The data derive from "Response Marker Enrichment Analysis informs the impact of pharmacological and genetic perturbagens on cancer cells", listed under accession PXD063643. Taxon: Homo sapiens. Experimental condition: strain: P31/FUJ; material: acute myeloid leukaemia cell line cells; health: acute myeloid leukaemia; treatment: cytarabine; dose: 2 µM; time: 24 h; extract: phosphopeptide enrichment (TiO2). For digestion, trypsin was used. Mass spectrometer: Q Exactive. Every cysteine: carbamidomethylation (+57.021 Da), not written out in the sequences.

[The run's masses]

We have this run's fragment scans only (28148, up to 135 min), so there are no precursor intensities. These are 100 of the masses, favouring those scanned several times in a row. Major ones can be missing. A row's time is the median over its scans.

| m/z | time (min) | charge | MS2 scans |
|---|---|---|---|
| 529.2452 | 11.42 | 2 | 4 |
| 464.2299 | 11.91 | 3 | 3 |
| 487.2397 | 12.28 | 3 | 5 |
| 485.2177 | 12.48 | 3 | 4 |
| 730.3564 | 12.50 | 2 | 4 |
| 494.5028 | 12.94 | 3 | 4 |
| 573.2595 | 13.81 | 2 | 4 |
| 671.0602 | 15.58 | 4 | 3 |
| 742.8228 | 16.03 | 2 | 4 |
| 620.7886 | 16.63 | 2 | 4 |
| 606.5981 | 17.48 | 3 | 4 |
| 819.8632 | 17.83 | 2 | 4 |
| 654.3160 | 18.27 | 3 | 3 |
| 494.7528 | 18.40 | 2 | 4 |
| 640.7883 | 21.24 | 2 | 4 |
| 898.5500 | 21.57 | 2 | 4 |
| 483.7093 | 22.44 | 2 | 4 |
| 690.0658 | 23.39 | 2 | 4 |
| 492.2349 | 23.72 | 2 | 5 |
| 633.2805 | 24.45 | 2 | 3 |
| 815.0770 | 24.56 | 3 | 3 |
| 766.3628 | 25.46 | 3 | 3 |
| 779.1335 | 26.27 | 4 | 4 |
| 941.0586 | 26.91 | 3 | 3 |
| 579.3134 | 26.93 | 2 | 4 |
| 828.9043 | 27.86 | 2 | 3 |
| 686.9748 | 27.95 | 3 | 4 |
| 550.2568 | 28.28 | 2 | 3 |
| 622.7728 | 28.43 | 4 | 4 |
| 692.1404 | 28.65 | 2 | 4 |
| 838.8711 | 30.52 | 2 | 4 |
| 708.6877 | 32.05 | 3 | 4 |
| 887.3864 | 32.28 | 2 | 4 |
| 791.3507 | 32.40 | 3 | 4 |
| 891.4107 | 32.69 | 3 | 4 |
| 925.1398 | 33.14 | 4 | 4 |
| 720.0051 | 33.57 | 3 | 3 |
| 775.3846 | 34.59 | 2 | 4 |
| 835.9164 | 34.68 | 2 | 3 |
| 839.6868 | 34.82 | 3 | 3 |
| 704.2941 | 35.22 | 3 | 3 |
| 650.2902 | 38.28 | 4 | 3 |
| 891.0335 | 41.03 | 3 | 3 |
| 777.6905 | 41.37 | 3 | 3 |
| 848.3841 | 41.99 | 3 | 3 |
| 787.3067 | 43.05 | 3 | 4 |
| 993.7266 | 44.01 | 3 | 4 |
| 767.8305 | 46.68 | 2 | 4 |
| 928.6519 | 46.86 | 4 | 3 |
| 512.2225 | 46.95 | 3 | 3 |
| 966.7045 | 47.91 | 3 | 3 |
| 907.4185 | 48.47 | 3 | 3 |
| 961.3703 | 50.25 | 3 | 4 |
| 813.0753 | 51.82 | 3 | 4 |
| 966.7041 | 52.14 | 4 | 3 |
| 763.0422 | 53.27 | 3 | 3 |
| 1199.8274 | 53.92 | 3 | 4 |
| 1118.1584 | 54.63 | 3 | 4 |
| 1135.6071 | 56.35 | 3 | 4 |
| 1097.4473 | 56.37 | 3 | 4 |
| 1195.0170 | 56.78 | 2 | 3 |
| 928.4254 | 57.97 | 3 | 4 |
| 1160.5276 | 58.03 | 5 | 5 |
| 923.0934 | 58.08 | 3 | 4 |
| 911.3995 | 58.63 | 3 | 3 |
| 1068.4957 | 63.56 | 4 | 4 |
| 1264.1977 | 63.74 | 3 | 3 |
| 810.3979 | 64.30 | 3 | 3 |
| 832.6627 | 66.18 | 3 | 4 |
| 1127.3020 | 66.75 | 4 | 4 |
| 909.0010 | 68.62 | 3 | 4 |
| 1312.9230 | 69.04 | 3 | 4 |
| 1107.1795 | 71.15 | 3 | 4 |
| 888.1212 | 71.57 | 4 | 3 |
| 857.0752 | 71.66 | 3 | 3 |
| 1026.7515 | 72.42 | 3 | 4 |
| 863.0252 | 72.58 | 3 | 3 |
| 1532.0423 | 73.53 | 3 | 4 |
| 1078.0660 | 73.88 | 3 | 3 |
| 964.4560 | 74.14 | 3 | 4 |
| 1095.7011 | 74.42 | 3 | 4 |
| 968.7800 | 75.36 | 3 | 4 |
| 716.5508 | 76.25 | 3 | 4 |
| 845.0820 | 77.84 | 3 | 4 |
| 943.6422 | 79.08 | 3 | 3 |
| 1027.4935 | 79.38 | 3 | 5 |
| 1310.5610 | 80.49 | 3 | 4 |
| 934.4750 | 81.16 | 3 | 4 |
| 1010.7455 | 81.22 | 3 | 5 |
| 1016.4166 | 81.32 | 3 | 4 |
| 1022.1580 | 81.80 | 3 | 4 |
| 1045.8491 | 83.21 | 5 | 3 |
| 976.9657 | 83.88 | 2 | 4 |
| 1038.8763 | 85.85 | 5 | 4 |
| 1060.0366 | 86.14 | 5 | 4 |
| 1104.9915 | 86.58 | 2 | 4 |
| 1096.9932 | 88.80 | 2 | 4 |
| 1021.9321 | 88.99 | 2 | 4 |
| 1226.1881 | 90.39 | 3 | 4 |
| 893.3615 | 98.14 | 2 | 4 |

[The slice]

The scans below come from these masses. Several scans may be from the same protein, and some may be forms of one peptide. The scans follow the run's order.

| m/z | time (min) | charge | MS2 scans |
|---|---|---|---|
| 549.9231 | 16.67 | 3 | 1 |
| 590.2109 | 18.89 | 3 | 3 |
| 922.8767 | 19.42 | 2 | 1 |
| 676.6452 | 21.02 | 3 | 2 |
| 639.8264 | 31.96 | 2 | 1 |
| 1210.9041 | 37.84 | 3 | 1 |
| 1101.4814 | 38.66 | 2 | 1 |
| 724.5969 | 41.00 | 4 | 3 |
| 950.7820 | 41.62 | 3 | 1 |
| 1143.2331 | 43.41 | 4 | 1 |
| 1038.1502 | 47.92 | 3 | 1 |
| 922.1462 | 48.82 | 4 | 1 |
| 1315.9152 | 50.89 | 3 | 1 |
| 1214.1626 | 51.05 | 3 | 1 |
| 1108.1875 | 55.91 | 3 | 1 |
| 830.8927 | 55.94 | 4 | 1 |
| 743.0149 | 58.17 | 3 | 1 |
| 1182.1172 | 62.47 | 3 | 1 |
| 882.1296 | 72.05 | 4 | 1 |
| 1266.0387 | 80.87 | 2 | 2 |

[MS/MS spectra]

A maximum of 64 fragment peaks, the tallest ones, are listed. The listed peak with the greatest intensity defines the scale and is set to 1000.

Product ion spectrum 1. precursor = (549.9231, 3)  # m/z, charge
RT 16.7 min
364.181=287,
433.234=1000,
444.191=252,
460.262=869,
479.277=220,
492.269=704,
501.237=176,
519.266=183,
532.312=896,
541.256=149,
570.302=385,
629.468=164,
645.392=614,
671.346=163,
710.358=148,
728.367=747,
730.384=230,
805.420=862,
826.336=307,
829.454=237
Candidate sequences:
- KHPSS[Phospho]PECLVSAQK	70%
- KHPS[Phospho]SPECLVSAQK	20%
Localization is not certain.
Explained peaks, taking the likeliest candidate: [(433.234, "y4"), (532.312, "y5"), (805.420, "y7"), (645.392, "y6"), (519.266, "b5-H3PO4")]

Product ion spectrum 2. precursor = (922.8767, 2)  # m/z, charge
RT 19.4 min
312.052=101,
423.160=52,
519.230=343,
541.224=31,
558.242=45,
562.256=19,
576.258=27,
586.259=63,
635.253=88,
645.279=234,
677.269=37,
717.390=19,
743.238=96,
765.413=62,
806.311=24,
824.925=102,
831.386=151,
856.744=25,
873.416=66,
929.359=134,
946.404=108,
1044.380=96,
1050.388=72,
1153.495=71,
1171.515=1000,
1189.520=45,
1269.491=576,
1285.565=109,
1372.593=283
Candidate sequences:
- TSSVSNPQDSVGS[Phospho]PCSR	90%
Explained peaks: [(1171.515, "y11-H3PO4"), (1269.491, "y11"), (519.230, "y4"), (1372.593, "y13-H3PO4"), (645.279, "y6-H3PO4"), (831.386, "y8-H3PO4"), (929.359, "y8"), (1285.565, "y12-H3PO4"), (946.404, "y9-H3PO4"), (1044.380, "y9"), (635.253, "y11^2"), (586.259, "y11-H3PO4^2"), (558.242, "b6-H2O"), (576.258, "b6")]

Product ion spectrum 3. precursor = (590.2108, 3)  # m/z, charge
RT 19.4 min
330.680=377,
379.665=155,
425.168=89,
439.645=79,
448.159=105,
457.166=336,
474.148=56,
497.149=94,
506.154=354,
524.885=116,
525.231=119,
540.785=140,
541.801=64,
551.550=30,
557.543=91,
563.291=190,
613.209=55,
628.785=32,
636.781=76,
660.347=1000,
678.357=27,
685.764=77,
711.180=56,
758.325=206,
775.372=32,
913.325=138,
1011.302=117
Candidate sequences:
- YHGHS[Phospho]M[Oxidation]SDPGVS[Phospho]YR	70%
- YHGHSM[Oxidation]S[Phospho]DPGVS[Phospho]YR	20%
Localization is not certain.
Explained peaks, taking the likeliest candidate: [(660.347, "y6-H3PO4"), (330.680, "y6-H3PO4^2"), (506.154, "b8^2"), (457.166, "b8-H3PO4^2"), (758.325, "y6"), (563.291, "y5-H3PO4"), (379.665, "y6^2"), (913.325, "b8-H3PO4"), (1011.302, "b8"), (497.149, "b8-H2O^2"), (557.543, "p-H3PO4^3"), (685.764, "y12-H3PO4^2"), (775.372, "y7-H3PO4")]

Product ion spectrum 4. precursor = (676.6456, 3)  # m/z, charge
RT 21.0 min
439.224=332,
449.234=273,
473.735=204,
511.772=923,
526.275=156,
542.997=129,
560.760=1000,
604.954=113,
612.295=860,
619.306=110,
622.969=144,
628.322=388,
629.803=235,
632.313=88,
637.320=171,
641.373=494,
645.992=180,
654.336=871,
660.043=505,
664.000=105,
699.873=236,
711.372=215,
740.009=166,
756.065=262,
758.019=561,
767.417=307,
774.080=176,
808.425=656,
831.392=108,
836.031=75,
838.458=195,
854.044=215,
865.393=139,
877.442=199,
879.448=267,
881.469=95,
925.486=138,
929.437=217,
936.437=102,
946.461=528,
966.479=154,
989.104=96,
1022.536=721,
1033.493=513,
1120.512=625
Candidate sequences:
- FIHQQPQSSS[Phospho]PVYGSSAK	95%
Explained peaks: [(654.336, "b5"), (612.295, "y6"), (808.425, "y8"), (439.224, "y9-H3PO4^2"), (449.234, "y5"), (879.448, "b7"), (711.372, "y7"), (877.442, "y9-H3PO4"), (637.320, "b5-NH3"), (526.275, "b4"), (966.479, "b8")]

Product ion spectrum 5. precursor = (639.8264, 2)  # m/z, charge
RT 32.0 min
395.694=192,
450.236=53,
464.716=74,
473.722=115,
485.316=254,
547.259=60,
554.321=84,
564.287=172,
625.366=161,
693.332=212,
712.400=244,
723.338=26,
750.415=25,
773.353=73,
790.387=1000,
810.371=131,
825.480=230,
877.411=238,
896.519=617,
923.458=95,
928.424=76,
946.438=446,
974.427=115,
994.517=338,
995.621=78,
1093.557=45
Candidate sequences:
- NAVALSAS[Phospho]PQLK	99%
Explained peaks: [(896.519, "y9-H3PO4"), (994.517, "y9"), (485.316, "y4"), (712.400, "y7-H3PO4"), (825.480, "y8-H3PO4"), (625.366, "y6-H3PO4"), (810.371, "y7"), (923.458, "y8"), (554.321, "y5-H3PO4"), (1093.557, "y10"), (723.338, "y6")]

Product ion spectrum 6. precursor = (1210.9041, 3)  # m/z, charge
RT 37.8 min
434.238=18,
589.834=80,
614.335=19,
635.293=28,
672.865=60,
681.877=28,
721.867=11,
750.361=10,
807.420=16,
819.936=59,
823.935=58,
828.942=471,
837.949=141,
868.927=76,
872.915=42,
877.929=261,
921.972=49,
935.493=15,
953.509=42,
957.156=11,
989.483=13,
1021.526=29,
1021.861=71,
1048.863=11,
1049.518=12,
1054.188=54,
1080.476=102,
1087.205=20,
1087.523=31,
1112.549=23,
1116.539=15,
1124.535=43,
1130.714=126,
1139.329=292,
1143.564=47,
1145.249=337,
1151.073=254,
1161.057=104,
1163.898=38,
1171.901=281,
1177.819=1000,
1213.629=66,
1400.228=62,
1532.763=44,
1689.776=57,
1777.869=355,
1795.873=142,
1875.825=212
Candidate sequences:
- WGQPPS[Phospho]PTPVPRPPDADPNTPS[Phospho]PKPLEGRPER selected as M+1	35%
- WGQPPS[Phospho]PTPVPRPPDADPNT[Phospho]PSPKPLEGRPER selected as M+1	10%
- WGQPPSPT[Phospho]PVPRPPDADPNTPS[Phospho]PKPLEGRPER selected as M+1	10%
Localization is not certain.
Explained peaks, taking the likeliest candidate: [(828.942, "y15-H3PO4^2"), (1777.869, "b17-H3PO4"), (877.929, "y15^2"), (1875.825, "b17"), (589.834, "y10^2"), (868.927, "y15-H2O^2"), (1400.228, "y26-H3PO4^2"), (672.865, "y12-H3PO4^2"), (1689.776, "b15"), (921.972, "y17-H3PO4^2"), (953.509, "y8"), (635.293, "b6-H3PO4"), (614.335, "y5"), (935.493, "y8-H2O"), (721.867, "y12^2")]

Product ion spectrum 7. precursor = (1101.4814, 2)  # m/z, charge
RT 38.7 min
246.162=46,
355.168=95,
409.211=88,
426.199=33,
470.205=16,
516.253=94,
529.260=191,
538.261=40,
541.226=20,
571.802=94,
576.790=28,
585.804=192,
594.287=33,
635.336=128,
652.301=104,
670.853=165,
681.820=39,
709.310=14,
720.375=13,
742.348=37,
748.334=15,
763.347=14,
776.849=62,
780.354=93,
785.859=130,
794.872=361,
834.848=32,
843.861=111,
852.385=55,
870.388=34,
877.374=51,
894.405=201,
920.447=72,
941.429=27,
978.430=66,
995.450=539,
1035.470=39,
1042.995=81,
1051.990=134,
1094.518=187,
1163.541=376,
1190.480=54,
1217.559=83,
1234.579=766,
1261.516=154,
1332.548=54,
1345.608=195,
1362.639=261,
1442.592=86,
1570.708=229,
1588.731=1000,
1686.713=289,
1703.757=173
Candidate sequences:
- LVGMDPEQAS[Phospho]VTNQNEYAR	99%
Explained peaks: [(1588.731, "y14-H3PO4"), (1234.579, "y11-H3PO4"), (995.450, "y8"), (1163.541, "y10-H3PO4"), (794.872, "y14-H3PO4^2"), (1686.713, "y14"), (1362.639, "y12-H3PO4"), (894.405, "y7"), (1094.518, "y9"), (1703.757, "y15-H3PO4"), (1261.516, "y10"), (843.861, "y14^2"), (652.301, "y5"), (516.253, "b5"), (780.354, "y6"), (1442.592, "y12-H2O"), (978.430, "y8-NH3"), (852.385, "b8-H2O"), (1332.548, "y11"), (1190.480, "b11-NH3"), (877.374, "y7-NH3"), (538.261, "y4"), (681.820, "y12-H3PO4^2"), (742.348, "b7"), (870.388, "b8"), (426.199, "internal PEQA"), (834.848, "y14-H2O^2"), (941.429, "b9"), (763.347, "y6-NH3")]

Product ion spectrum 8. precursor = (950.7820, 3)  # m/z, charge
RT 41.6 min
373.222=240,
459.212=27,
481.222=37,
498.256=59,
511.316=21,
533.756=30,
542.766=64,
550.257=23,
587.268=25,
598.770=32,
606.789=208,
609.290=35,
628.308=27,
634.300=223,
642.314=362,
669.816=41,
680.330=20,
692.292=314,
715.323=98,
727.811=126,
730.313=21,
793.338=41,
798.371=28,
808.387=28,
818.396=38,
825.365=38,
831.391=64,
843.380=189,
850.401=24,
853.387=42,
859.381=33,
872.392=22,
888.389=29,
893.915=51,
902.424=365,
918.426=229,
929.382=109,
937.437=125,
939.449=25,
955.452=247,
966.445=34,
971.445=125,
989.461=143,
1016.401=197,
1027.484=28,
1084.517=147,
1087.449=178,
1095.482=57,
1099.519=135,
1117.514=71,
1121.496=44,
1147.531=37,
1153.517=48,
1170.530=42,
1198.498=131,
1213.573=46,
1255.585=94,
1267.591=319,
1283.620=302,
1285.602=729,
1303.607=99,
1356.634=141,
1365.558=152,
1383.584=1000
Candidate sequences:
- ISEEQQQLQQALAPAQASSNSST[Phospho]PTR	45%
- ISEEQQQLQQALAPAQASSNSS[Phospho]TPTR	25%
- ISEEQQQLQQALAPAQASSNS[Phospho]STPTR	20%
- ISEEQQQLQQALAPAQASS[Phospho]NSSTPTR	5%
Localization is not certain.
Explained peaks, taking the likeliest candidate: [(1383.584, "y13"), (1285.602, "y13-H3PO4"), (692.292, "y13^2"), (1283.620, "b11"), (373.222, "y3"), (918.426, "y9-H3PO4"), (1016.401, "y9"), (843.380, "b7"), (1087.449, "y10"), (1365.558, "y13-H2O"), (1084.517, "b9"), (989.461, "y10-H3PO4"), (1356.634, "y14-H3PO4"), (727.811, "y14^2"), (929.382, "y8"), (715.323, "b6"), (1117.514, "y11-H3PO4"), (831.391, "y8-H3PO4"), (825.365, "b7-H2O"), (459.212, "b4"), (939.449, "b8-NH3"), (587.268, "b5")]

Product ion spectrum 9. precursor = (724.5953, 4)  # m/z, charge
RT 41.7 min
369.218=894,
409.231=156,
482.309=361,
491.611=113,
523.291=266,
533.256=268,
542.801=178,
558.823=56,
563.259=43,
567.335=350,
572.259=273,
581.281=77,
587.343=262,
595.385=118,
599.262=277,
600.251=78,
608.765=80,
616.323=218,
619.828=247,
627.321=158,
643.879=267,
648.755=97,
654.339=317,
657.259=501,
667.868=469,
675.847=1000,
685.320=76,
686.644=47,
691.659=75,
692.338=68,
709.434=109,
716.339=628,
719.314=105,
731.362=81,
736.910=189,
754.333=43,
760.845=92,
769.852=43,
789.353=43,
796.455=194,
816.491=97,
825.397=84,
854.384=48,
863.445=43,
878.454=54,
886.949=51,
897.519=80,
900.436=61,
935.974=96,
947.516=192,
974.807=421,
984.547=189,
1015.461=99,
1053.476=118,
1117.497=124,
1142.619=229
Candidate sequences:
- TVSS[Phospho]PPTS[Phospho]PRPGSAATVSASTSNIIPPR	30%
- TVSS[Phospho]PPTSPRPGS[Phospho]AATVSASTSNIIPPR	10%
- TVS[Phospho]S[Phospho]PPTSPRPGSAATVSASTSNIIPPR	5%
- T[Phospho]VSSPPTS[Phospho]PRPGSAATVSASTSNIIPPR	5%
Localization is not certain.
Explained peaks, taking the likeliest candidate: [(369.218, "y3"), (482.309, "y4"), (1142.619, "y11"), (796.455, "y7"), (984.547, "y9"), (595.385, "y5"), (709.434, "y6"), (897.519, "y8"), (863.445, "y18^2")]

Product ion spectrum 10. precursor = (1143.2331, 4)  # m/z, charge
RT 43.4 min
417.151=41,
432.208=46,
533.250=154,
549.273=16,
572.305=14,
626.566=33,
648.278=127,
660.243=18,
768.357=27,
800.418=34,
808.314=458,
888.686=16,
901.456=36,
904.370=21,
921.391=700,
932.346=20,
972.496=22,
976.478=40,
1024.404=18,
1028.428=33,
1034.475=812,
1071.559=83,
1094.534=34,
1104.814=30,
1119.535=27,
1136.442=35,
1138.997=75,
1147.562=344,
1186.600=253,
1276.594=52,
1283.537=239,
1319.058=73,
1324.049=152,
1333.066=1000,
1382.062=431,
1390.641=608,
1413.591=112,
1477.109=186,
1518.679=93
Candidate sequences:
- KKGEEEVTAVDGYET[Phospho]DHQDYCEVCQQGGEIILCDTCPR selected as M+1	95%
Explained peaks: [(1333.066, "b23-H3PO4^2"), (1034.475, "y8"), (921.391, "y7"), (1390.641, "y12"), (808.314, "y6"), (1382.062, "b23^2"), (1147.562, "y9"), (1186.600, "b11"), (1283.537, "b22-H3PO4^2"), (1477.109, "b25-H3PO4^2"), (533.250, "y4"), (648.278, "y5"), (1518.679, "y13"), (1071.559, "b10"), (1138.997, "b20-H3PO4^2"), (1276.594, "y10"), (432.208, "y3"), (901.456, "b8"), (800.418, "b7"), (768.357, "b14^2"), (972.496, "b9"), (904.370, "y7-NH3"), (888.686, "b22^3"), (572.305, "b5")]

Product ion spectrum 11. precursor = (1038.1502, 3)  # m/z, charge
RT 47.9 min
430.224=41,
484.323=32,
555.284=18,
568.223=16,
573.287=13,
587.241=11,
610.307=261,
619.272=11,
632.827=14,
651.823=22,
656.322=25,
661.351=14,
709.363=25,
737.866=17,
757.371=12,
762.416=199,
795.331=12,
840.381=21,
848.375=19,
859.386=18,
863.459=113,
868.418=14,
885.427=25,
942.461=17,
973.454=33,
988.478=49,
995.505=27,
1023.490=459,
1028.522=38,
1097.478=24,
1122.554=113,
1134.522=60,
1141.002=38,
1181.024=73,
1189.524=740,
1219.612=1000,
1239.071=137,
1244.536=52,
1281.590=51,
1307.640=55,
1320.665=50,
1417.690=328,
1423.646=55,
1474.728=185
Candidate sequences:
- VSGTLDTPEKT[Phospho]VDSQGPTPVCTPTFLER	55%
- VSGTLDT[Phospho]PEKTVDSQGPTPVCTPTFLER	20%
- VSGTLDTPEKTVDS[Phospho]QGPTPVCTPTFLER	15%
Localization is not certain.
Explained peaks, taking the likeliest candidate: [(1219.612, "y10"), (1023.490, "y8"), (1417.690, "y12"), (610.307, "y10^2"), (762.416, "y6"), (1474.728, "y13"), (1122.554, "y9"), (863.459, "y7"), (1423.646, "b13"), (1320.665, "y11"), (1028.522, "b10"), (656.322, "b7-H2O"), (709.363, "y12^2"), (651.823, "y11-H2O^2"), (848.375, "b16^2"), (555.284, "b6-H2O"), (737.866, "y13^2"), (573.287, "b6")]

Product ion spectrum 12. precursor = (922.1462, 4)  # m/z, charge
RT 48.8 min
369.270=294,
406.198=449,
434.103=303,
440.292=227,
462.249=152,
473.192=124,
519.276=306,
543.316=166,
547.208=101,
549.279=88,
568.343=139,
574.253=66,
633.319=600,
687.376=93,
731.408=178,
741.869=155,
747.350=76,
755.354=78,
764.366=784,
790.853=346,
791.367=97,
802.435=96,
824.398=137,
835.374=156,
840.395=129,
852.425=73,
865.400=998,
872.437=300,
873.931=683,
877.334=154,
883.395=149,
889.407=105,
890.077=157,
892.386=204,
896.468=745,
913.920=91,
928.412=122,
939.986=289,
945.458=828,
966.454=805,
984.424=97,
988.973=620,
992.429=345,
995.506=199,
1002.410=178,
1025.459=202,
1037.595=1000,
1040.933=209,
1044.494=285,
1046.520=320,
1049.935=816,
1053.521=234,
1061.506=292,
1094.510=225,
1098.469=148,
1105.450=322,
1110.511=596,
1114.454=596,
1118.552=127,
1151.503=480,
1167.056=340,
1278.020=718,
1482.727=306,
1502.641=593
Candidate sequences:
- AALLAQYADVT[Phospho]DEEDEADEKDDSGATTM[Oxidation]NIGSDK selected as M+1	30%
- AALLAQYADVTDEEDEADEKDDS[Phospho]GATTM[Oxidation]NIGSDK selected as M+1	20%
Localization is not certain.
Explained peaks, taking the likeliest candidate: [(633.319, "y6"), (1110.511, "y11"), (406.198, "y4"), (519.276, "y5"), (440.292, "b5"), (731.408, "b7"), (568.343, "b6"), (802.435, "b8")]

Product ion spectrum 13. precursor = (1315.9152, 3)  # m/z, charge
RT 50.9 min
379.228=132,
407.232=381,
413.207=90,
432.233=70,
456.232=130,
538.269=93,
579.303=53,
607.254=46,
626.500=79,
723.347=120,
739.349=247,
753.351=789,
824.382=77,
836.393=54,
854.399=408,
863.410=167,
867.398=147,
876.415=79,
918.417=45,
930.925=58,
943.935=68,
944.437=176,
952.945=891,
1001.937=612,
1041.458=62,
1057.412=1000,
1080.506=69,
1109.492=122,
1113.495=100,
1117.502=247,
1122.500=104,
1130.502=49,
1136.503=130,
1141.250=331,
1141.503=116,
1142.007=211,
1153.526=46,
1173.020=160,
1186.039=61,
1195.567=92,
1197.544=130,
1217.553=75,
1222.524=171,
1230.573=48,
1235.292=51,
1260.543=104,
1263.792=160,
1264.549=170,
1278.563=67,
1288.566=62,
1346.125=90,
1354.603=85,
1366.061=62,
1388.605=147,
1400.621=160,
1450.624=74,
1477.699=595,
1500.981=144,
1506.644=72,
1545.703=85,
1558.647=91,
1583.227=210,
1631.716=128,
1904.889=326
Candidate sequences:
- QVPVMQGTGMQGASIQGGSQPGGFS[Phospho]PGQNQVTPQDHEK selected as M+1	60%
Explained peaks: [(952.945, "y18-H3PO4^2"), (753.351, "y6"), (1001.937, "y18^2"), (1477.699, "y13"), (854.399, "y7"), (407.232, "b4-NH3"), (1904.889, "y18-H3PO4"), (739.349, "y13^2"), (1117.502, "y22-H3PO4^2"), (1197.544, "b12-NH3"), (1631.716, "y32^2"), (1109.492, "y20^2"), (723.347, "b7-NH3"), (538.269, "b5-NH3"), (1195.567, "y10"), (1278.563, "y24-NH3^2"), (836.393, "y7-H2O")]

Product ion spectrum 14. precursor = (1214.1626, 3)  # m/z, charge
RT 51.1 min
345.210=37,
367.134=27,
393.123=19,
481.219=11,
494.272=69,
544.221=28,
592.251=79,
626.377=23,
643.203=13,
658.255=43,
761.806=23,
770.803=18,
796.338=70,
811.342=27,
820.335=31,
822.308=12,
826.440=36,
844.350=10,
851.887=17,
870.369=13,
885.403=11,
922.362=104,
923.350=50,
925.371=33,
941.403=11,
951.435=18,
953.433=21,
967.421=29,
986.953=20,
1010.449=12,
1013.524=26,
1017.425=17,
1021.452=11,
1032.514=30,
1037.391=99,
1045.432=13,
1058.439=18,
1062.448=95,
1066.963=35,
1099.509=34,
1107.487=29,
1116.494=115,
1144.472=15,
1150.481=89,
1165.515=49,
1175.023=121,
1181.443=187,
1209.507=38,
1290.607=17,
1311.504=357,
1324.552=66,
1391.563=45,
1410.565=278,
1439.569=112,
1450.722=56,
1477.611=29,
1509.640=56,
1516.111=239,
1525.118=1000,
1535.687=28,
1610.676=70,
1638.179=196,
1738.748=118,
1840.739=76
Candidate sequences:
- EKVQCPPYPFT[Phospho]FSYTCDDTDSCERNEWK selected as M+1	15%
- GGDDSKICPSLCS[Phospho]YSGLNGNPSSELDYCSTYR selected as M+1	10%
- GGDDSKICPSLCSYSGLNGNPSSELDYCS[Phospho]TYR selected as M+1	10%
- GGDDSKICPSLCS[Phospho]YSGLN[Deamidated]GNPSSELDYCSTYR	10%
Explained peaks, taking the likeliest candidate: [(1410.565, "b11-NH3"), (1439.569, "y11"), (1324.552, "y10"), (1099.509, "b9"), (1021.452, "y7")]

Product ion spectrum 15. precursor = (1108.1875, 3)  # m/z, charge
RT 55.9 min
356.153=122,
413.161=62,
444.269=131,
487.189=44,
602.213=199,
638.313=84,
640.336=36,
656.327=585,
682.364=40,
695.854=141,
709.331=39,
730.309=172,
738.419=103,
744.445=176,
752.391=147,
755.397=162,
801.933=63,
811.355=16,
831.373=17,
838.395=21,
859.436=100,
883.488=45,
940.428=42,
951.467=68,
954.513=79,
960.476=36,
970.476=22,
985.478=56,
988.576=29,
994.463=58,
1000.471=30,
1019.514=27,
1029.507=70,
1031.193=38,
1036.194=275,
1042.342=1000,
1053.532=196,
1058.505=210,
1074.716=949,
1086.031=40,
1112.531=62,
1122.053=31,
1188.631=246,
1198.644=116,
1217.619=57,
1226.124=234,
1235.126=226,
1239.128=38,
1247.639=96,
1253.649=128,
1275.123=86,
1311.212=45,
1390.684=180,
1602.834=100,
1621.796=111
Candidate sequences:
- PEEMDKPLISLHLVDS[Phospho]DS[Phospho]SLAKVPDEAPK selected as M+2	35%
- PEEMDKPLISLHLVDS[Phospho]DSS[Phospho]LAKVPDEAPK selected as M+2	35%
- PEEMDKPLISLHLVDSDS[Phospho]S[Phospho]LAKVPDEAPK selected as M+2	30%
Localization is not certain.
Explained peaks, taking the likeliest candidate: [(656.327, "y6"), (602.213, "b5"), (1053.532, "b9"), (1390.684, "b12"), (730.309, "b6"), (755.397, "y7"), (752.391, "b13^2"), (695.854, "b12^2"), (1253.649, "b11"), (859.436, "b15^2"), (1602.834, "b14"), (638.313, "y6-H2O"), (954.513, "y9"), (951.467, "b17-H3PO4^2"), (801.933, "b14^2"), (985.478, "y18-H3PO4^2"), (883.488, "y8"), (487.189, "b4"), (940.428, "b8"), (1000.471, "b17^2")]

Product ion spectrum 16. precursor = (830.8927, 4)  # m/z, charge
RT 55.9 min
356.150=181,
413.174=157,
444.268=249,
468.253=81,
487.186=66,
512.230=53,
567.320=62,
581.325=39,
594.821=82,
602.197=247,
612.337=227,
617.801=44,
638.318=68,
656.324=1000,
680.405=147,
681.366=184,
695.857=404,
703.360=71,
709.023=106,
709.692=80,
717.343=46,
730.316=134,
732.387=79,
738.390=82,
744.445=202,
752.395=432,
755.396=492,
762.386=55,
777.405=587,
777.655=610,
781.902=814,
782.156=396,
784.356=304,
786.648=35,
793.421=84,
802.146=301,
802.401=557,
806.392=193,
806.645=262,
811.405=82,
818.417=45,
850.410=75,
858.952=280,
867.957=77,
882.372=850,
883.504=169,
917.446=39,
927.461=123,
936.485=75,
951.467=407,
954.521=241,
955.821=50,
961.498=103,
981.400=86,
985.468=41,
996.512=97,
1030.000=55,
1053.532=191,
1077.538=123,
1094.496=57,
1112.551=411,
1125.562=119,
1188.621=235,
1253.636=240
Candidate sequences:
- PEEMDKPLISLHLVDS[Phospho]DSS[Phospho]LAKVPDEAPK	55%
- PEEMDKPLISLHLVDS[Phospho]DS[Phospho]SLAKVPDEAPK	35%
Localization is not certain.
Explained peaks, taking the likeliest candidate: [(656.324, "y6"), (755.396, "y7"), (752.395, "b13^2"), (951.467, "b17-H3PO4^2"), (695.857, "b12^2"), (806.645, "p-H3PO4^4 M+1"), (954.521, "y9"), (1253.636, "b11"), (612.337, "y12-H3PO4^2"), (806.392, "p-H3PO4^4"), (1053.532, "b9"), (356.150, "b3"), (883.504, "y8"), (730.316, "b6"), (793.421, "b14-NH3^2"), (638.318, "y6-H2O"), (487.186, "b4"), (617.801, "y11^2"), (985.468, "y18-H3PO4^2")]

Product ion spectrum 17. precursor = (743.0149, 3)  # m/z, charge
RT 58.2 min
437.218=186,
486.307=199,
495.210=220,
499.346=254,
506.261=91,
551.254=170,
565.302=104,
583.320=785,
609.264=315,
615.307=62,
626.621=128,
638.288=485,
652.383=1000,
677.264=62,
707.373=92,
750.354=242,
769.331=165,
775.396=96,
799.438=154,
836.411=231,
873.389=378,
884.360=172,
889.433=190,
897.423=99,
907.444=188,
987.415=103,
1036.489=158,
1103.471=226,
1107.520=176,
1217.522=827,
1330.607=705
Candidate sequences:
- CDSLLHFTENLFPS[Phospho]PNKK	90%
Explained peaks: [(652.383, "y6-H3PO4"), (1217.522, "b10"), (1330.607, "b11"), (873.389, "b7"), (609.264, "b10^2"), (750.354, "y6"), (1103.471, "b9"), (486.307, "y4"), (1107.520, "y9-NH3"), (799.438, "y7-H3PO4"), (897.423, "y7")]

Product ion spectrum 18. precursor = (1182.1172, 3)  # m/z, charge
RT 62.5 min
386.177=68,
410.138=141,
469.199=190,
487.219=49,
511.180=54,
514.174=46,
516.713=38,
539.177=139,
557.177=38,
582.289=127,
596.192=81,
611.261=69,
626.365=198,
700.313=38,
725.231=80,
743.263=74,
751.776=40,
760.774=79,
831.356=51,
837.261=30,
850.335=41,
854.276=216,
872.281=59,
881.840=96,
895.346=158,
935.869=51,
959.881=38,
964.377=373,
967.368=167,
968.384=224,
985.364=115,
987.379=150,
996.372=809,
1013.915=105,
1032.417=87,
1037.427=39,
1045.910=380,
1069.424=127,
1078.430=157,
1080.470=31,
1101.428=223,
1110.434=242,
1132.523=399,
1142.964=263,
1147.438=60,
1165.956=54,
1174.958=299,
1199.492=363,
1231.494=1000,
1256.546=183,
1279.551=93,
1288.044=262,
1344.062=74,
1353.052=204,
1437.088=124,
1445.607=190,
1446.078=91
Candidate sequences:
- EDNS[Phospho]EGEEILEEVGGDLEEEDDHHM[Oxidation]EFCR	90%
Explained peaks: [(1231.494, "y20^2"), (996.372, "y16^2"), (1045.910, "y17^2"), (964.377, "y16-CH4SO^2"), (1199.492, "y20-CH4SO^2"), (1174.958, "y19^2"), (1288.044, "y21^2"), (1110.434, "y18^2"), (1101.428, "y18-H2O^2"), (1445.607, "y24^2"), (895.346, "y6"), (1078.430, "y18-CH4SO^2"), (987.379, "y16-H2O^2"), (1437.088, "y24-NH3^2"), (985.364, "b9-H3PO4"), (1013.915, "y17-CH4SO^2"), (881.840, "y13^2"), (1279.551, "y21-NH3^2"), (1032.417, "y7"), (760.774, "y11^2"), (1344.062, "y22-NH3^2"), (611.261, "y4"), (1147.438, "y8"), (872.281, "b8-H3PO4"), (1165.956, "y19-H2O^2"), (831.356, "y6-CH4SO"), (751.776, "y11-H2O^2"), (557.177, "b5-H3PO4"), (516.713, "y7^2")]

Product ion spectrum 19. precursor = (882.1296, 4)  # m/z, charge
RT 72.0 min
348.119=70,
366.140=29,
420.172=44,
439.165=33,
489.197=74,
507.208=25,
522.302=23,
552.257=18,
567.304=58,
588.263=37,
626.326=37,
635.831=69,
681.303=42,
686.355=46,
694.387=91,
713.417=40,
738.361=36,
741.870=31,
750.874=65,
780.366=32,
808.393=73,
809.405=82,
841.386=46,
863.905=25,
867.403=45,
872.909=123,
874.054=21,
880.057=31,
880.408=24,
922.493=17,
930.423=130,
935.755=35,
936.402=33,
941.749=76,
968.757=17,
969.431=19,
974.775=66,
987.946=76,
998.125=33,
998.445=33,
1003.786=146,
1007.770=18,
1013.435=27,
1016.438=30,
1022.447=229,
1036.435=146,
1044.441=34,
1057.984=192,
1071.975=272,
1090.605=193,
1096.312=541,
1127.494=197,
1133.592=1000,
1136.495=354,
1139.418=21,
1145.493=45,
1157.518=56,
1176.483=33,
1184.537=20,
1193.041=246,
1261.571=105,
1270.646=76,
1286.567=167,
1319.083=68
Candidate sequences: no reliable match

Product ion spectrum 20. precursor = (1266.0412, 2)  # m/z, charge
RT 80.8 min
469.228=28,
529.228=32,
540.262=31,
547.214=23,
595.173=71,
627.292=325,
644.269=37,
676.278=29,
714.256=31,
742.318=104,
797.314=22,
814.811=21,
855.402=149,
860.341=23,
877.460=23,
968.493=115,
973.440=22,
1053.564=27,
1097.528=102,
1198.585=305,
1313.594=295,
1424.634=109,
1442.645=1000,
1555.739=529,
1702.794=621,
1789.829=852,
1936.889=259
Candidate sequences:
- S[Phospho]PSQDFSFIEDTEILDSAMYR	60%
- SPS[Phospho]QDFSFIEDTEILDSAMYR	35%
Localization is not certain.
Explained peaks, taking the likeliest candidate: [(1442.645, "y12"), (1789.829, "y15"), (1702.794, "y14"), (1555.739, "y13"), (627.292, "y5"), (1198.585, "y10"), (1313.594, "y11"), (1936.889, "y16"), (855.402, "y7"), (968.493, "y8"), (1424.634, "y12-H2O"), (742.318, "y6"), (1097.528, "y9"), (595.173, "b5"), (644.269, "b6-H3PO4"), (540.262, "y4"), (469.228, "y3")]

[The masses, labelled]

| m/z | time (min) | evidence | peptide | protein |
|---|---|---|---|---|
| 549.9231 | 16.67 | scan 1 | KHPSS[Phospho]PECLVSAQK (site uncertain) | NUMA1 |
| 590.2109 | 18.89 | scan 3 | YHGHS[Phospho]M[Oxidation]SDPGVS[Phospho]YR (site uncertain) | PDHA1 (or a close relative) |
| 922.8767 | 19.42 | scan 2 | TSSVSNPQDSVGS[Phospho]PCSR | PXN |
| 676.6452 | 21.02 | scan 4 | FIHQQPQSSS[Phospho]PVYGSSAK | PXN |
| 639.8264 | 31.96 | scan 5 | NAVALSAS[Phospho]PQLK | TOPBP1 |
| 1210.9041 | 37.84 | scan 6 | WGQPPS[Phospho]PTPVPRPPDADPNTPS[Phospho]PKPLEGRPER selected as M+1 (only a guess) | CHD4, if the peptide is right |
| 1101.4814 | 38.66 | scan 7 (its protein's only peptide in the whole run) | LVGMDPEQAS[Phospho]VTNQNEYAR | ZDHHC20 (rests on one peptide) |
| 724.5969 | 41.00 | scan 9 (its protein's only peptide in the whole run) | TVSS[Phospho]PPTS[Phospho]PRPGSAATVSASTSNIIPPR (only a guess) | SRP72, if the peptide is right (rests on one peptide) |
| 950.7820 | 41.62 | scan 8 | ISEEQQQLQQALAPAQASSNSST[Phospho]PTR (site uncertain) | GOLGA4 (or a close relative) |
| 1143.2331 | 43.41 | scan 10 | KKGEEEVTAVDGYET[Phospho]DHQDYCEVCQQGGEIILCDTCPR selected as M+1 | CHD4 |
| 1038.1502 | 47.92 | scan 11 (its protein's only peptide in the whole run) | VSGTLDTPEKT[Phospho]VDSQGPTPVCTPTFLER (site uncertain) | NIFK (rests on one peptide) |
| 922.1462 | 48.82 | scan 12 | AALLAQYADVT[Phospho]DEEDEADEKDDSGATTM[Oxidation]NIGSDK selected as M+1 (only a guess) | CCDC43, if the peptide is right |
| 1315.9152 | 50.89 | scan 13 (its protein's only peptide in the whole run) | QVPVMQGTGMQGASIQGGSQPGGFS[Phospho]PGQNQVTPQDHEK selected as M+1 (uncertain) | CSTF2, if the peptide is right (rests on one peptide) |
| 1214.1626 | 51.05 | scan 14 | EKVQCPPYPFT[Phospho]FSYTCDDTDSCERNEWK selected as M+1 (only a guess) | - |
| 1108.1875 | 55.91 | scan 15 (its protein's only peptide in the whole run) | PEEMDKPLISLHLVDS[Phospho]DS[Phospho]SLAKVPDEAPK selected as M+2 (site uncertain) | STEAP3 (rests on one peptide) |
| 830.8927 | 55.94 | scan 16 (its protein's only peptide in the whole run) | PEEMDKPLISLHLVDS[Phospho]DSS[Phospho]LAKVPDEAPK (site uncertain) | STEAP3 (rests on one peptide) |
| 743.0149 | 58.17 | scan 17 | CDSLLHFTENLFPS[Phospho]PNKK | ESCO2 |
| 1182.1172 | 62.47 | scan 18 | EDNS[Phospho]EGEEILEEVGGDLEEEDDHHM[Oxidation]EFCR | CHD4 |
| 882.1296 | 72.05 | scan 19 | unknown | - |
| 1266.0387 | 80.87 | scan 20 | S[Phospho]PSQDFSFIEDTEILDSAMYR (site uncertain) | TNKS1BP1 |

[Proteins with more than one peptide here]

- Scans 2 and 4: 2 peptides of Paxillin (PXN, P49023). These scans cover residues 76-110 of its 591 residues.
- Scans 10 and 18: 2 peptides of Chromodomain-helicase-DNA-binding protein 4 (CHD4, Q14839). These scans cover residues 353-390 and 425-453 of its 1912 residues. Scan 6 may belong here too.